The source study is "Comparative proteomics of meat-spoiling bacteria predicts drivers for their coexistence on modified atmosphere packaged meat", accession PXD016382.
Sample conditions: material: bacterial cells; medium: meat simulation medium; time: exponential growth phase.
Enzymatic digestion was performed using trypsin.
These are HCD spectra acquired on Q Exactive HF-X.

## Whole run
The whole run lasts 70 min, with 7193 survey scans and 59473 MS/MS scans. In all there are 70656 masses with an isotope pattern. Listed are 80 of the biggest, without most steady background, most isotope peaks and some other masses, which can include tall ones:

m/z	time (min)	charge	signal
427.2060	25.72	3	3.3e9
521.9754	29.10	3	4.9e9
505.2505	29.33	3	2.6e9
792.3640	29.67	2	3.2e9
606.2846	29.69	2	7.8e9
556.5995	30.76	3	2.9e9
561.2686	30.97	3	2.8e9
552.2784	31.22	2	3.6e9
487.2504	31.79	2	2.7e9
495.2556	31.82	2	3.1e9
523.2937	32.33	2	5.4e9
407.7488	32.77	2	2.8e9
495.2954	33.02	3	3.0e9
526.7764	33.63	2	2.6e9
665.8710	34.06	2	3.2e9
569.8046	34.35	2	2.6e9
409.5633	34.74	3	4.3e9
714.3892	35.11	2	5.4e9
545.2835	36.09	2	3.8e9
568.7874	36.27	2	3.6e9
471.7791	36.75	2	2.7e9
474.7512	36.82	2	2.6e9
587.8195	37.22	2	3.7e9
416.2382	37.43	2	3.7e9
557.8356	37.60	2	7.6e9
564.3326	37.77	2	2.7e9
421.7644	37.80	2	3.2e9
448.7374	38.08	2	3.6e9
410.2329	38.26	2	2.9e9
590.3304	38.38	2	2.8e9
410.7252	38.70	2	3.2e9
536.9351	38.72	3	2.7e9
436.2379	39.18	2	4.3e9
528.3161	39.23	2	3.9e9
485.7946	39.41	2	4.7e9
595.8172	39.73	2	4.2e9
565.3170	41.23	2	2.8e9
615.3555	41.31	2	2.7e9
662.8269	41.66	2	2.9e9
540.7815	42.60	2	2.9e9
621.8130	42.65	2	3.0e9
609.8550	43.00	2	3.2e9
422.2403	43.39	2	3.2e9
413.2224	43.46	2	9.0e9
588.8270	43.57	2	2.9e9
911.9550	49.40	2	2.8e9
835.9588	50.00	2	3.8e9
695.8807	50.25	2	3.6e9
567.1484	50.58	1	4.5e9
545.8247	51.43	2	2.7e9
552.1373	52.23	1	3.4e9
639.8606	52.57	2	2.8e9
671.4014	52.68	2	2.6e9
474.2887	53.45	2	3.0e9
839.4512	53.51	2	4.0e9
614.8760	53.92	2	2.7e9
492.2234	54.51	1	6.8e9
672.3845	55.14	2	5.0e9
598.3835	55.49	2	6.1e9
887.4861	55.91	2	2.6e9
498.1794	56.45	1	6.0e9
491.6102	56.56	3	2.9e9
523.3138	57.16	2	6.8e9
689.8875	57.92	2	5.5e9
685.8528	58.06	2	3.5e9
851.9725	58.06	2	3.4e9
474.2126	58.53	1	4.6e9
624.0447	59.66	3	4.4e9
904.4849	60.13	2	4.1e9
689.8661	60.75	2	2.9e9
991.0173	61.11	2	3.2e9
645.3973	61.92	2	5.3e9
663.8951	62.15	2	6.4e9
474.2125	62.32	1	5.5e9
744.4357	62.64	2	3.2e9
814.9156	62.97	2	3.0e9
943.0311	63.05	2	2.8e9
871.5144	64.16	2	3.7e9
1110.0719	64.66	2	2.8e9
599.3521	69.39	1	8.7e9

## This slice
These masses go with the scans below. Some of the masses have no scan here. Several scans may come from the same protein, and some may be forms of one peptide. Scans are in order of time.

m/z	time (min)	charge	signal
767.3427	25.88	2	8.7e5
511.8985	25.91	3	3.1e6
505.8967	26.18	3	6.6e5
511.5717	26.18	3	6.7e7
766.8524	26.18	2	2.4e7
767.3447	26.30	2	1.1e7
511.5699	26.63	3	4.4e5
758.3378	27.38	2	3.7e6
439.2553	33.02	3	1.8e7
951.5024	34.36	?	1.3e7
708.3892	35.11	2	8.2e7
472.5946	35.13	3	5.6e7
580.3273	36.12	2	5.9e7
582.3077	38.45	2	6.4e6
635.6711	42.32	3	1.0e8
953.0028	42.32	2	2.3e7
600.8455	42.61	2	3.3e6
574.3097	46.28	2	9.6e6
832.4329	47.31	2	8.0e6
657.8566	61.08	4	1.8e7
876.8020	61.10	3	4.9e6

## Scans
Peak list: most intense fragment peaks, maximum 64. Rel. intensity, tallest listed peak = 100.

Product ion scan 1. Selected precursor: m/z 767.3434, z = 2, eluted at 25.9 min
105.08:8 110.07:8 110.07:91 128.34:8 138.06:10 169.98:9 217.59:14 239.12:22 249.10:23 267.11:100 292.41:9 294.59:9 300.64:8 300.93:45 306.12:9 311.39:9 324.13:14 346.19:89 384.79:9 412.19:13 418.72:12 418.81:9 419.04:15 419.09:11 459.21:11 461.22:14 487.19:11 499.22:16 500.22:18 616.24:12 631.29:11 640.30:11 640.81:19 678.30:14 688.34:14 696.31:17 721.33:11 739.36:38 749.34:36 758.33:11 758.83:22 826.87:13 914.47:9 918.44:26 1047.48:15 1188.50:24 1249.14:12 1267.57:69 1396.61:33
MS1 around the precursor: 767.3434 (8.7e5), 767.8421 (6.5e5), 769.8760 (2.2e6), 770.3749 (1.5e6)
Ions assigned:
346.19,y3+
461.22,y4+
688.34,y6+
918.44,y8+
1047.48,y9+
1267.57,y11+
1396.61,y12+
267.11,b2+
324.13,b3+
487.19,b4+
616.24,b5+
1188.50,b10+
249.10,b2-H2O+
306.12,b3-H2O+
239.12,a2+
459.21,a4+
758.33,parent-H2O++
758.83,parent-NH3++
110.07,H immonium
Match: HEGYETEVQN[Deamidated]NGR
Confidence in the match: secure, 99%
From: DNA-binding response regulator (CKN69_12555, A0A2R8A261)

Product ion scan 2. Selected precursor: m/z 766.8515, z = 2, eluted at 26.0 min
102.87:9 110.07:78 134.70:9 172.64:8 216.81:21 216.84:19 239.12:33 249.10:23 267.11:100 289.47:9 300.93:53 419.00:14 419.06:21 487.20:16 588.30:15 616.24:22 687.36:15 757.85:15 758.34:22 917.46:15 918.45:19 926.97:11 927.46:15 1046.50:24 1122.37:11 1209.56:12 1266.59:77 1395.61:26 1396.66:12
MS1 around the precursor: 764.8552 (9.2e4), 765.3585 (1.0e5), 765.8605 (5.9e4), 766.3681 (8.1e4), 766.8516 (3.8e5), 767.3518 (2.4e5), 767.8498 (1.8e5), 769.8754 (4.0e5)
Compared with scan 1, the neutral mass is about 0.98 Da lighter. Shared peaks include scan 1's b2+, b4+ and b5+. Shifted by that mass: scan 1's y6+ to 687.36, y8+ to 917.46, y9+ to 1046.50, y11+ to 1266.59.
Ions assigned:
588.30,y5+
687.36,y6+
917.46,y8+
1046.50,y9+
1209.56,y10+
1266.59,y11+
267.11,b2+
487.20,b4+
616.24,b5+
249.10,b2-H2O+
239.12,a2+
757.85,parent-H2O++
758.34,parent-NH3++
110.07,H immonium
Match: HEGYETEVQNNGR
Confidence in the match: secure, 99%
From: DNA-binding response regulator (CKN69_12555, A0A2R8A261)

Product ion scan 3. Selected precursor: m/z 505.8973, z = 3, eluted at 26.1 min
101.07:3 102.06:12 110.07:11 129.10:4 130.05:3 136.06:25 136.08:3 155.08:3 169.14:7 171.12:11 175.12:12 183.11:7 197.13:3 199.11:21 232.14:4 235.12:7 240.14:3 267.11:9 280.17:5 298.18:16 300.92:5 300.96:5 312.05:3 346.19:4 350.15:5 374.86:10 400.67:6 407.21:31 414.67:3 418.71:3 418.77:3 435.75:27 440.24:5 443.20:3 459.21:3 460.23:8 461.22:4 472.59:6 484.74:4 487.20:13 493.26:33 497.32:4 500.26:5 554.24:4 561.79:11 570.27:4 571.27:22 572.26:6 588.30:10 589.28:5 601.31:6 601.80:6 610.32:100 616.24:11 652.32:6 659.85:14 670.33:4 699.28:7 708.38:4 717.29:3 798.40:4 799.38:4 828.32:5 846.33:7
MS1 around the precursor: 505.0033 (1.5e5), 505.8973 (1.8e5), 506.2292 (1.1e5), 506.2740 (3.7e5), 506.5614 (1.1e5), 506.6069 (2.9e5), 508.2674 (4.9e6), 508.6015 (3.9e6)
Ions assigned:
175.12,y1+
232.14,y2+
346.19,y3+
460.23,y4+
571.27,y5+
670.33,y6+
799.38,y7+
267.11,b2+
487.20,b4+
616.24,b5+
717.29,b6+
846.33,b7+
443.20,y4-NH3+
554.24,y5-NH3+
699.28,b6-H2O+
350.15,b6-H2O++
828.32,b7-H2O+
414.67,b7-H2O++
459.21,a4+
102.06,E immonium
110.07,H immonium
136.08,Y immonium
Match: HEGYETEVQ[Ammonia-loss]NNGR
Confidence in the match: outside chance, 35%
Other contenders: other (favoured, 65%)
From: DNA-binding response regulator (CKN69_12555, A0A2R8A261), if the peptide is right

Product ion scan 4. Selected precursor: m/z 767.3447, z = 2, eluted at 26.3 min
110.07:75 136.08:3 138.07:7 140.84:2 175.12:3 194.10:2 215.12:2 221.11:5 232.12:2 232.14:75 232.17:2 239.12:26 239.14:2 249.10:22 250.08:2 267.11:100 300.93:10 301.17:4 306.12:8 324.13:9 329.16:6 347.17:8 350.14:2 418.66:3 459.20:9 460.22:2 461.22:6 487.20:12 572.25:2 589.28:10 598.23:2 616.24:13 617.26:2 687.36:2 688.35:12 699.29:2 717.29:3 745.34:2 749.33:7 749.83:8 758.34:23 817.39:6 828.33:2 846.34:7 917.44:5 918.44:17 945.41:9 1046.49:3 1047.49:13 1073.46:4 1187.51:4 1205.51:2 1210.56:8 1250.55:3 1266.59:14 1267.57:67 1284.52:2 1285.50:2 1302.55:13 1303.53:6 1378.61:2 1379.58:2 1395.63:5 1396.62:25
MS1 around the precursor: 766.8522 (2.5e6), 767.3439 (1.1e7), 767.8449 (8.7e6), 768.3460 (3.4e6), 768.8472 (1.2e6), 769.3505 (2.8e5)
Same precursor as scan 1 and at about the same time. A modification may sit on another residue here, which would move the fragments between the two sites. The peaks in common include that scan's b3+, b4+, b5+, y6+, y8+, y9+, y11+ and y12+.
Ions assigned:
175.12,y1+
232.14,y2+
347.17,y3+
589.28,y5+
688.35,y6+
817.39,y7+
918.44,y8+
1047.49,y9+
1210.56,y10+
1267.57,y11+
1396.62,y12+
267.11,b2+
324.13,b3+
487.20,b4+
616.24,b5+
717.29,b6+
846.34,b7+
945.41,b8+
1073.46,b9+
1187.51,b10+
1302.55,b11+
215.12,y2-NH3+
329.16,y3-H2O+
572.25,y5-NH3+
1250.55,y11-NH3+
1378.61,y12-H2O+
1379.58,y12-NH3+
249.10,b2-H2O+
306.12,b3-H2O+
598.23,b5-H2O+
828.33,b7-H2O+
1284.52,b11-H2O+
1285.50,b11-NH3+
239.12,a2+
459.20,a4+
758.34,parent-H2O++
350.14,int(EGY)
110.07,H immonium
136.08,Y immonium
Match: HEGYETEVQNN[Deamidated]GR
Confidence in the match: secure, 99%
From: DNA-binding response regulator (CKN69_12555, A0A2R8A261)

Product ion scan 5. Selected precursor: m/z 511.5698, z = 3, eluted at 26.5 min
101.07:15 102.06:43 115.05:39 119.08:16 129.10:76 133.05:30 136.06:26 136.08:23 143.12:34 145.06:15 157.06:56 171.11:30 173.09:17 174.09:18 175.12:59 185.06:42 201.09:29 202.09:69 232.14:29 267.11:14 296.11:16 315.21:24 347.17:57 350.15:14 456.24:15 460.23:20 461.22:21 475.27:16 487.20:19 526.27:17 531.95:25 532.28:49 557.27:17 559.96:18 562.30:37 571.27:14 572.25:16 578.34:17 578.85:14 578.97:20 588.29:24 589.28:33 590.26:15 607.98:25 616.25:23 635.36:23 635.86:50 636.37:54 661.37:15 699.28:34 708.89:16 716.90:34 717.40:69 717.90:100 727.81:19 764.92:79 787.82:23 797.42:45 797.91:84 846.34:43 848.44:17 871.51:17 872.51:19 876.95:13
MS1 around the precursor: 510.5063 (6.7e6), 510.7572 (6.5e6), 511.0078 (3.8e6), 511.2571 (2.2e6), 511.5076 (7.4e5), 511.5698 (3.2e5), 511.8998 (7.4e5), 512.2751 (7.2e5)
The same neutral mass as scan 2, at another charge. The peaks in common include that scan's b2+, b4+, b5+ and y5+.
Ions assigned:
175.12,y1+
232.14,y2+
460.23,y4+
588.29,y5+
267.11,b2+
487.20,b4+
616.25,b5+
846.34,b7+
571.27,y5-NH3+
699.28,b6-H2O+
350.15,b6-H2O++
101.07,Q immonium
102.06,E immonium
136.08,Y immonium
Match: HEGYETEVQNNGR
Confidence in the match: secure, 99%
From: DNA-binding response regulator (CKN69_12555, A0A2R8A261)
Likely co-fragmented peptide: SNSGTC[Carbamidomethyl]YNQRPIVSKGDR [z=4] - b2+ 202.09, y3+ 347.17, y4+ 475.27, y5+ 562.30, y8+ 871.51

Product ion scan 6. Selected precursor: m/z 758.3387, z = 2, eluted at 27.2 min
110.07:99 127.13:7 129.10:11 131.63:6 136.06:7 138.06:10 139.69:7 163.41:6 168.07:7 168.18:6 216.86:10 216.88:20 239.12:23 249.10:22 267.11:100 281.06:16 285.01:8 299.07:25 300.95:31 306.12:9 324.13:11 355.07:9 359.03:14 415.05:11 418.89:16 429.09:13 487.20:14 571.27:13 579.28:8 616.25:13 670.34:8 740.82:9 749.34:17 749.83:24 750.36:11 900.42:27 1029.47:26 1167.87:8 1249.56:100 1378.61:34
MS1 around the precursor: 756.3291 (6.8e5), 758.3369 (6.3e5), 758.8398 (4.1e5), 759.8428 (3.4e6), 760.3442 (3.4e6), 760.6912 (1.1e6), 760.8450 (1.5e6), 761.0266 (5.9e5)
Ions assigned:
571.27,y5+
670.34,y6+
900.42,y8+
1029.47,y9+
1249.56,y11+
1378.61,y12+
267.11,b2+
324.13,b3+
487.20,b4+
616.25,b5+
249.10,b2-H2O+
306.12,b3-H2O+
239.12,a2+
749.34,parent-H2O++
749.83,parent-NH3++
110.07,H immonium
Match: HEGYETEVQN[Ammonia-loss]NGR
Confidence in the match: outside chance, 30%
Other contenders: HEGYETEVQNN[Ammonia-loss]GR (outside chance, 30%); HEGYETEVQ[Ammonia-loss]NNGR (outside chance, 15%); other (outside chance, 25%)
The peaks do not settle the modification site.
From: DNA-binding response regulator (CKN69_12555, A0A2R8A261), if the peptide is right

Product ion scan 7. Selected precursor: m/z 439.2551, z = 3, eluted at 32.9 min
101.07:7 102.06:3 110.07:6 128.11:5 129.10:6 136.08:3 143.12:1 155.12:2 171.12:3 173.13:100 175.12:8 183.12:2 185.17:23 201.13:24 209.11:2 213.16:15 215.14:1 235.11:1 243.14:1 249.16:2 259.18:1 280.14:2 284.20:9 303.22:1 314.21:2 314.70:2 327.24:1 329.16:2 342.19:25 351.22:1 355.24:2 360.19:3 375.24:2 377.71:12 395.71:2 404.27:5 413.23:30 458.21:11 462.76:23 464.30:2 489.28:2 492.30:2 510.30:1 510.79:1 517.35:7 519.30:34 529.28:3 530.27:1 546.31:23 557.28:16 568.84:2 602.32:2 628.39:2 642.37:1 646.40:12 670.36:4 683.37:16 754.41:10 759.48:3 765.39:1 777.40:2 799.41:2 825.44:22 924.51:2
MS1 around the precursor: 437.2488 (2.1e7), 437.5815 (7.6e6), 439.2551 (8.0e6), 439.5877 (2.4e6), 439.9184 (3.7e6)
Ions assigned:
175.12,y1+
303.22,y2+
404.27,y3+
517.35,y4+
259.18,y4++
646.40,y5+
759.48,y6+
329.16,b3+
458.21,b4+
557.28,b5+
670.36,b6+
799.41,b7+
628.39,y5-H2O+
314.70,y5-H2O++
529.28,a5+
642.37,a6+
102.06,E immonium
Match: RGDEVIELTKR
Confidence in the match: probable, 90%
From: DNA-binding response regulator (CKN69_12555, A0A2R8A261)

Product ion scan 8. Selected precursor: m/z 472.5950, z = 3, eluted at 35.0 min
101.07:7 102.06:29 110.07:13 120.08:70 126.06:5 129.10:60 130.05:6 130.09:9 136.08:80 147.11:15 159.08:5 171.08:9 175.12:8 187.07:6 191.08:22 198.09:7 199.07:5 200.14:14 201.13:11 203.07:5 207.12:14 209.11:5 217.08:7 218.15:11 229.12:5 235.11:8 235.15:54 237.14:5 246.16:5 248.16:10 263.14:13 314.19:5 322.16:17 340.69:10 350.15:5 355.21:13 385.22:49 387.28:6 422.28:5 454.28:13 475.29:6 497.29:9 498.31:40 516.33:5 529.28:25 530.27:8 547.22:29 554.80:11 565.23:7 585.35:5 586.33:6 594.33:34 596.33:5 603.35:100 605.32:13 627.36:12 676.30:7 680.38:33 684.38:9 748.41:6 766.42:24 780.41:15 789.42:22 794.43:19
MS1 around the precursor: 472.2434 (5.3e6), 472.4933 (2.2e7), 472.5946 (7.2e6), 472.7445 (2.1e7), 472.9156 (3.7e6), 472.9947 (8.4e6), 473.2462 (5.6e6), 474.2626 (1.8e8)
Ions assigned:
147.11,y1+
248.16,y2+
475.29,y4+
603.35,y5+
789.42,y7+
385.22,b3+
498.31,b4+
627.36,b5+
684.38,b6+
129.10,y1-H2O+
130.09,y1-NH3+
585.35,y5-H2O+
586.33,y5-NH3+
101.07,Q immonium
102.06,E immonium
Match: RIDIEGEQNITK
Confidence in the match: secure, 99%
From: DNA-binding response regulator (CKN69_12555, A0A2R8A261)
Likely co-fragmented peptide: QSFSDLTDAKNPEVHAK [z=4] - y2+ 218.15, y3+ 355.21, y4+ 454.28, b5+ 565.23, y6+ 680.38, y7+ 794.43

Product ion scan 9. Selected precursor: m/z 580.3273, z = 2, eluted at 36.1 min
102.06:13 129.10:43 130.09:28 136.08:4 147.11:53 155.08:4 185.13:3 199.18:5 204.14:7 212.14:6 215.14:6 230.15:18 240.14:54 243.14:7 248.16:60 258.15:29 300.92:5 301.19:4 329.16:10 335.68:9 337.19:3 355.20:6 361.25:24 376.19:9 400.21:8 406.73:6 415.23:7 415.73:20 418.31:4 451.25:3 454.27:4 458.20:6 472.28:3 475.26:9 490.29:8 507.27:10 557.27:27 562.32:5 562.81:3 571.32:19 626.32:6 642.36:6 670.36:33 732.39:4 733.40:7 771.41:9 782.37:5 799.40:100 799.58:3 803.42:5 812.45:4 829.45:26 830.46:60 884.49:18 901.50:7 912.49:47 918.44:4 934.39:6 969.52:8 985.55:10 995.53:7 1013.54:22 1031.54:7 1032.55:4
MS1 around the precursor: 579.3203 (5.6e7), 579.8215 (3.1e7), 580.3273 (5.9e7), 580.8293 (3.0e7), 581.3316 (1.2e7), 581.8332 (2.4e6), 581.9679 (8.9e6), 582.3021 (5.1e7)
Relative to scan 7, this peptide measures about 156.10 Da lighter. Recurring here: scan 7's b3+, b4+, b5+, b6+ and b7+. Moved by the same mass: scan 7's y2+ to 147.11 (y1+ here), y3+ to 248.16 (y2+ here), y4+ to 361.25 (y3+ here), y5+ to 490.29 (y4+ here).
Ions assigned:
147.11,y1+
248.16,y2+
361.25,y3+
490.29,y4+
329.16,b3+
458.20,b4+
557.27,b5+
670.36,b6+
335.68,b6++
799.40,b7+
400.21,b7++
912.49,b8+
1013.54,b9+
507.27,b9++
129.10,y1-H2O+
130.09,y1-NH3+
230.15,y2-H2O+
472.28,y4-H2O+
782.37,b7-NH3+
995.53,b9-H2O+
642.36,a6+
771.41,a7+
884.49,a8+
985.55,a9+
571.32,parent-H2O++
215.14,int(LT)
243.14,int(IE)
102.06,E immonium
Match: RGDEVIELTK
Confidence in the match: secure, 99%
From: DNA-binding response regulator (CKN69_12555, A0A2R8A261)
Likely co-fragmented peptide: GSLAPGTVVGDGK [z=2] - y2+ 204.14, b3+ 258.15, y4+ 376.19, y5+ 475.26, y9+ 829.45

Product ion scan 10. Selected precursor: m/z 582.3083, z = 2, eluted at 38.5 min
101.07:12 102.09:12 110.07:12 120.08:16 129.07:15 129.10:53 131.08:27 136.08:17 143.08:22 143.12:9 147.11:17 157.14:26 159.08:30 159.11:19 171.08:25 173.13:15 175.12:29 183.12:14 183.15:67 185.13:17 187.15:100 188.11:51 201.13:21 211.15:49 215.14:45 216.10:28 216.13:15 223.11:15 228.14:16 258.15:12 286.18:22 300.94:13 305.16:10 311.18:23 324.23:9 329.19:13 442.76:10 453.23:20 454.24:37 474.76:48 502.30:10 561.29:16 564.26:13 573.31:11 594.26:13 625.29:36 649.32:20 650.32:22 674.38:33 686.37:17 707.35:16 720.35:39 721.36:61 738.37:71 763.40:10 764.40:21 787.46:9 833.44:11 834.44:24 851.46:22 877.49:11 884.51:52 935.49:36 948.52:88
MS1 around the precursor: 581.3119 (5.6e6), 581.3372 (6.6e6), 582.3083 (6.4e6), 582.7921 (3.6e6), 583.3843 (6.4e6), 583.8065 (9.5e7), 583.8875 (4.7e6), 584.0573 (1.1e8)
Ions assigned:
175.12,y1+
625.29,y5+
738.37,y6+
851.46,y7+
948.52,y8+
474.76,y8++
216.10,b2+
561.29,y5-CH4SO+
674.38,y6-CH4SO+
787.46,y7-CH4SO+
884.51,y8-CH4SO+
442.76,y8-CH4SO++
188.11,a2+
573.31,parent-H2O++
324.23,int(PII)
Match: NTPIIMM[Oxidation]TAR
Confidence in the match: uncertain, 60%
Other contenders: NTPIIM[Oxidation]MTAR (uncertain, 40%)
The peaks do not settle the modification site.
From: DNA-binding response regulator (CKN69_12555, A0A2R8A261)
Likely co-fragmented peptide: GAVTIATNMAGR [z=2] - b2+ 129.07, b3+ 228.14, b4+ 329.19, y6+ 649.32, y7+ 720.35, y8+ 833.44

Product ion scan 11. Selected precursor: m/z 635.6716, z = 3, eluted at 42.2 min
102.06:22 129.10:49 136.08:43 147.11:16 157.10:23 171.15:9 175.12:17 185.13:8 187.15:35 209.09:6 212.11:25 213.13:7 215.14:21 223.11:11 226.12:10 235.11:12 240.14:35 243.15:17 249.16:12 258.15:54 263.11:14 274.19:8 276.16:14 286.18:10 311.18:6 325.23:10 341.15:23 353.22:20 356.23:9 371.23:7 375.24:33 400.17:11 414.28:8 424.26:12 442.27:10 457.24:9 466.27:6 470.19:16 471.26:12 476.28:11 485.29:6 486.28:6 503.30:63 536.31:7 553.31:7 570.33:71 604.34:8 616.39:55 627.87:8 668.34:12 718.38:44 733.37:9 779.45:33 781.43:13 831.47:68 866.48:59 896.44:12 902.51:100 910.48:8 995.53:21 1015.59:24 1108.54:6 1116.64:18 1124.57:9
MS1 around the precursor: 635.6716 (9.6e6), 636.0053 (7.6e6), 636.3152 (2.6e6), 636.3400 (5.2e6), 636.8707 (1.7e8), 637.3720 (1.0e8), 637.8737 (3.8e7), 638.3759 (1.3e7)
Ions assigned:
175.12,y1+
274.19,y2+
375.24,y3+
503.30,y4+
616.39,y5+
779.45,y6+
866.48,y7+
995.53,y8+
1124.57,y9+
668.34,y11++
243.15,b2+
356.23,b3+
471.26,b4+
570.33,b5+
781.43,b7+
910.48,b8+
485.29,y4-H2O+
486.28,y4-NH3+
226.12,b2-NH3+
553.31,b5-NH3+
1108.54,b10-H2O+
311.18,int(VPN)
341.15,int(PNE)
442.27,int(IQTV)
470.19,int(PNEE)
102.06,E immonium
136.08,Y immonium
Match: NKIDVPNEESYIQTVR
Confidence in the match: secure, 99%
From: DNA-binding response regulator (CKN69_12555, A0A2R8A261)

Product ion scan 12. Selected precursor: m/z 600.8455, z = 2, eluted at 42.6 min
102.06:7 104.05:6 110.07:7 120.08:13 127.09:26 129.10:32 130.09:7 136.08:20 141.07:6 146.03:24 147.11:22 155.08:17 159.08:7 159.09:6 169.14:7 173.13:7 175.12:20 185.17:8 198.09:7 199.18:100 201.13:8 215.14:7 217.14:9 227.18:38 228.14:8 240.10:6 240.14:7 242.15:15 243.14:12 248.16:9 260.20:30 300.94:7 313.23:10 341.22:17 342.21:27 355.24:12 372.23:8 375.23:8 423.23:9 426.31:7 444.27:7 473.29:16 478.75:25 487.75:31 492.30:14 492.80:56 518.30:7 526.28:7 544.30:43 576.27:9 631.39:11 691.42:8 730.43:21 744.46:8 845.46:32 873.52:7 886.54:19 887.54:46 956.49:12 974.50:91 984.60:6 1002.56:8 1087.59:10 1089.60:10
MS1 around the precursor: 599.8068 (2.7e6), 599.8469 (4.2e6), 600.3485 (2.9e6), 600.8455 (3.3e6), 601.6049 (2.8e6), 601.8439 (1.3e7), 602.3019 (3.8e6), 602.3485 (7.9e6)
Ions assigned:
175.12,y1+
473.29,y4+
730.43,y6+
845.46,y7+
423.23,y7++
974.50,y8+
487.75,y8++
1087.59,y9+
544.30,y9++
227.18,b2+
956.49,y8-H2O+
478.75,y8-H2O++
199.18,a2+
215.14,int(IE-CO)
228.14,int(NL)
243.14,int(IE)
102.06,E immonium
Match: IIEDEKNLAR
Confidence in the match: probable, 90%
From: DNA-binding response regulator (CKN69_12555, A0A2R8A261)

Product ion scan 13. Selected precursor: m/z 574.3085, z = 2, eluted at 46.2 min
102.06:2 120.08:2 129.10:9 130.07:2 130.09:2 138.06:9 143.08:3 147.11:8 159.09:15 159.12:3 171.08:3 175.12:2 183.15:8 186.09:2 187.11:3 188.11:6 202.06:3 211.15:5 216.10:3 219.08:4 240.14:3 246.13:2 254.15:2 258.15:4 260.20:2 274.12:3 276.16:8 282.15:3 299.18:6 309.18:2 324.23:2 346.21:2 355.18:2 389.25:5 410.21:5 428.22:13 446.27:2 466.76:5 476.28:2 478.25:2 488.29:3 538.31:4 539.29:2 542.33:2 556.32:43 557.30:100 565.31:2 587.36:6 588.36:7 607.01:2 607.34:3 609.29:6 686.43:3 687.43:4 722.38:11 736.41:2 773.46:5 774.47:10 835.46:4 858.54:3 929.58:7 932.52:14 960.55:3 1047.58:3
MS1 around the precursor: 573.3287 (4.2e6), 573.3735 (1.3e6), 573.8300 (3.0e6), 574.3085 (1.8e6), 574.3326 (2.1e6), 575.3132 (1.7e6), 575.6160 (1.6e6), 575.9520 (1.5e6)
Ions assigned:
175.12,y1+
478.25,y4+
609.29,y5+
722.38,y6+
835.46,y7+
932.52,y8+
466.76,y8++
216.10,b2+
188.11,a2+
565.31,parent-H2O++
Match: NTPIIMMTAR
Confidence in the match: probable, 90%
From: DNA-binding response regulator (CKN69_12555, A0A2R8A261)
Likely co-fragmented peptide: VSWSVVAAAGAK [z=2] - y1+ 147.11, b2+ 187.11, y4+ 346.21, y6+ 488.29, y7+ 587.36, y8+ 686.43, y9+ 773.46

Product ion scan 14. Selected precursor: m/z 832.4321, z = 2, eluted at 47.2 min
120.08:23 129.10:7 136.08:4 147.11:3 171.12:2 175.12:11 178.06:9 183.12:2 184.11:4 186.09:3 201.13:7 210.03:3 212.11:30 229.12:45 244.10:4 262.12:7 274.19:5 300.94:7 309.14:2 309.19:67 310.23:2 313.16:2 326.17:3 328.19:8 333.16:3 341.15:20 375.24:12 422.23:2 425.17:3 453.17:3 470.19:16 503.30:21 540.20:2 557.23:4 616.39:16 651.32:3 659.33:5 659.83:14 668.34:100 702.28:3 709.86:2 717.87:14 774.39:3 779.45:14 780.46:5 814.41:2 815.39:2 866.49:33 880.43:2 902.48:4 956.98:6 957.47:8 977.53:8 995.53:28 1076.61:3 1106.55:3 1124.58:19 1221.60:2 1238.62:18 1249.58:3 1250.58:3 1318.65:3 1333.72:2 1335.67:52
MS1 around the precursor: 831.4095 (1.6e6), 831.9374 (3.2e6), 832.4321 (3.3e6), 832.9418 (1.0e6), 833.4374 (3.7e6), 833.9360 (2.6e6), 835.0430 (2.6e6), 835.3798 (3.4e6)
Ions assigned:
175.12,y1+
274.19,y2+
375.24,y3+
503.30,y4+
616.39,y5+
779.45,y6+
866.49,y7+
995.53,y8+
1124.58,y9+
1238.62,y10+
1335.67,y11+
668.34,y11++
717.87,y12++
229.12,b2+
328.19,b3+
1221.60,y10-NH3+
1318.65,y11-NH3+
659.33,y11-H2O++
659.83,y11-NH3++
201.13,a2+
184.11,int(PN-CO)
212.11,int(PN)
244.10,int(NE)
341.15,int(PNE)
470.19,int(PNEE)
557.23,int(PNEES)
136.08,Y immonium
Match: IDVPNEESYIQTVR via the M+1 peak
Confidence in the match: secure, 99%
From: DNA-binding response regulator (CKN69_12555, A0A2R8A261)

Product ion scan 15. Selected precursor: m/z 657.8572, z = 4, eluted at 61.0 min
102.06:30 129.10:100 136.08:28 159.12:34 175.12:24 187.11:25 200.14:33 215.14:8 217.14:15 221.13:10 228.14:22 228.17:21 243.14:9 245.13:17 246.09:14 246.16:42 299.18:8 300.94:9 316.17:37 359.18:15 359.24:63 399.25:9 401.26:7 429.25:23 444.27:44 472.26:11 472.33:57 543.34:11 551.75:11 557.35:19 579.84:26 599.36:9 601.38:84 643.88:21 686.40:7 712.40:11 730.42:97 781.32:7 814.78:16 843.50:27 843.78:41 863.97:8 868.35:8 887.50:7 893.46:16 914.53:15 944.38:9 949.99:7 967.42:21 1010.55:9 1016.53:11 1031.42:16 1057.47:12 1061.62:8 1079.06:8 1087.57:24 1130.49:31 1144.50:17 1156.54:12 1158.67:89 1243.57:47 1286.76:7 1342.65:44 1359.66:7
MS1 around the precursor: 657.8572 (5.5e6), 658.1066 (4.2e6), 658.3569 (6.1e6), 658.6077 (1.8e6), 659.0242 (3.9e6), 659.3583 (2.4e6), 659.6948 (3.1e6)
Ions assigned:
175.12,y1+
246.16,y2+
359.24,y3+
472.33,y4+
601.38,y5+
730.42,y6+
843.50,y7+
914.53,y8+
1061.62,y9+
1158.67,y10+
579.84,y10++
1286.76,y11+
643.88,y11++
1010.55,y18++
814.78,y22+++
843.78,y23+++
187.11,b2+
967.42,b10+
1130.49,b11+
1243.57,b12+
1342.65,b13+
893.46,b17++
949.99,b18++
712.40,y6-H2O+
159.12,a2+
215.14,int(IE-CO)
217.14,int(PF-CO)
228.17,int(VK)
243.14,int(IE)
245.13,int(PF)
316.17,int(PFA)
429.25,int(PFAI)
444.27,int(KPFA)
102.06,E immonium
136.08,Y immonium
Match: VSGLDHGADDYIVKPFAIEELLAR
Confidence in the match: secure, 99%
From: DNA-binding response regulator (CKN69_12555, A0A2R8A261)

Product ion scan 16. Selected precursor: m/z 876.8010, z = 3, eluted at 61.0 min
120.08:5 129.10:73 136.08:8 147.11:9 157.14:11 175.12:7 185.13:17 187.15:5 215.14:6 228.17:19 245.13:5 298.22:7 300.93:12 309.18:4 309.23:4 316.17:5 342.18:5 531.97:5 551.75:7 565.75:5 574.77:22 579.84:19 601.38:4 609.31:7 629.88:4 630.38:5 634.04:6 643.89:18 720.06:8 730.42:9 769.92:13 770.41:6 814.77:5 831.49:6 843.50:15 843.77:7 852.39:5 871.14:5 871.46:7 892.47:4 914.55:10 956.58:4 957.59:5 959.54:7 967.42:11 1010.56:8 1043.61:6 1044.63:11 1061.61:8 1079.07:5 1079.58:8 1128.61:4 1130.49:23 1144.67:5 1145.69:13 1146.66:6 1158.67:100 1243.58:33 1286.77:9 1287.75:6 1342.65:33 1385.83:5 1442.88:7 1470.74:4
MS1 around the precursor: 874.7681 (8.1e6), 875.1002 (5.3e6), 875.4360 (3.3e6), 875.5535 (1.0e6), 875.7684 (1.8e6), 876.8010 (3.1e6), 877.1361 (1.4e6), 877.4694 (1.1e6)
Same neutral mass as scan 15, at another charge and at about the same time. The peaks in common include scan 15's y8+, y9+, y10+, y10++, y11+, y11++, y18++ and y22+++.
Ions assigned:
175.12,y1+
601.38,y5+
730.42,y6+
843.50,y7+
914.55,y8+
1061.61,y9+
1158.67,y10+
579.84,y10++
1286.77,y11+
643.89,y11++
1385.83,y12+
831.49,y14++
1010.56,y18++
1079.07,y19++
814.77,y22+++
609.31,b6+
852.39,b9+
967.42,b10+
1130.49,b11+
565.75,b11++
1243.58,b12+
1342.65,b13+
1470.74,b14+
1043.61,y9-H2O+
871.14,parent-NH3+++
157.14,int(AI-CO)
185.13,int(AI)
228.17,int(VK)
245.13,int(PF)
298.22,int(LLA)
316.17,int(PFA)
120.08,F immonium
136.08,Y immonium
Match: VSGLDHGADDYIVKPFAIEELLAR
Confidence in the match: probable, 90%
From: DNA-binding response regulator (CKN69_12555, A0A2R8A261)

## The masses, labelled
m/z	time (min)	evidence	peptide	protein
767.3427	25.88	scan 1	HEGYETEVQN[Deamidated]NGR	DNA-binding response regulator (A0A2R8A261)
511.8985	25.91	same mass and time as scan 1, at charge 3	HEGYETEVQN[Deamidated]NGR	DNA-binding response regulator (A0A2R8A261)
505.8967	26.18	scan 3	HEGYETEVQ[Ammonia-loss]NNGR (only a guess)	DNA-binding response regulator (A0A2R8A261), if the peptide is right
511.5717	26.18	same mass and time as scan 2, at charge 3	HEGYETEVQNNGR	DNA-binding response regulator (A0A2R8A261)
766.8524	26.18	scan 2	HEGYETEVQNNGR	DNA-binding response regulator (A0A2R8A261)
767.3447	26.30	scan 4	HEGYETEVQNN[Deamidated]GR	DNA-binding response regulator (A0A2R8A261)
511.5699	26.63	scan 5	HEGYETEVQNNGR	DNA-binding response regulator (A0A2R8A261)
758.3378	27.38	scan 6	HEGYETEVQN[Ammonia-loss]NGR (only a guess)	DNA-binding response regulator (A0A2R8A261), if the peptide is right
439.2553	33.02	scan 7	RGDEVIELTKR	DNA-binding response regulator (A0A2R8A261)
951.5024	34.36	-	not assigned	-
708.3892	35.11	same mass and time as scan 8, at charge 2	RIDIEGEQNITK	DNA-binding response regulator (A0A2R8A261)
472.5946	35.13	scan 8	RIDIEGEQNITK	DNA-binding response regulator (A0A2R8A261)
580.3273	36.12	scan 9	RGDEVIELTK	DNA-binding response regulator (A0A2R8A261)
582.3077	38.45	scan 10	NTPIIMM[Oxidation]TAR (site uncertain)	DNA-binding response regulator (A0A2R8A261)
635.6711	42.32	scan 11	NKIDVPNEESYIQTVR	DNA-binding response regulator (A0A2R8A261)
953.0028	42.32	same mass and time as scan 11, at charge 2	NKIDVPNEESYIQTVR	DNA-binding response regulator (A0A2R8A261)
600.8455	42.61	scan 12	IIEDEKNLAR	DNA-binding response regulator (A0A2R8A261)
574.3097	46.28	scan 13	NTPIIMMTAR	DNA-binding response regulator (A0A2R8A261)
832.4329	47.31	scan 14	IDVPNEESYIQTVR via the M+1 peak	DNA-binding response regulator (A0A2R8A261)
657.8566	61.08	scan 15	VSGLDHGADDYIVKPFAIEELLAR	DNA-binding response regulator (A0A2R8A261)
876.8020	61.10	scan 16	VSGLDHGADDYIVKPFAIEELLAR	DNA-binding response regulator (A0A2R8A261)

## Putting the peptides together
- Scans 1, 2, 4, 5, 7, 8, 9, 10, 11, 12, 13, 14, 15 and 16: 9 peptides of DNA-binding response regulator (CKN69_12555, A0A2R8A261). These scans cover residues 6-15, 23-35, 72-81, 88-111, 118-129, 149-159 and 205-220 of its 228 residues. Scans 3 and 6 may belong here too.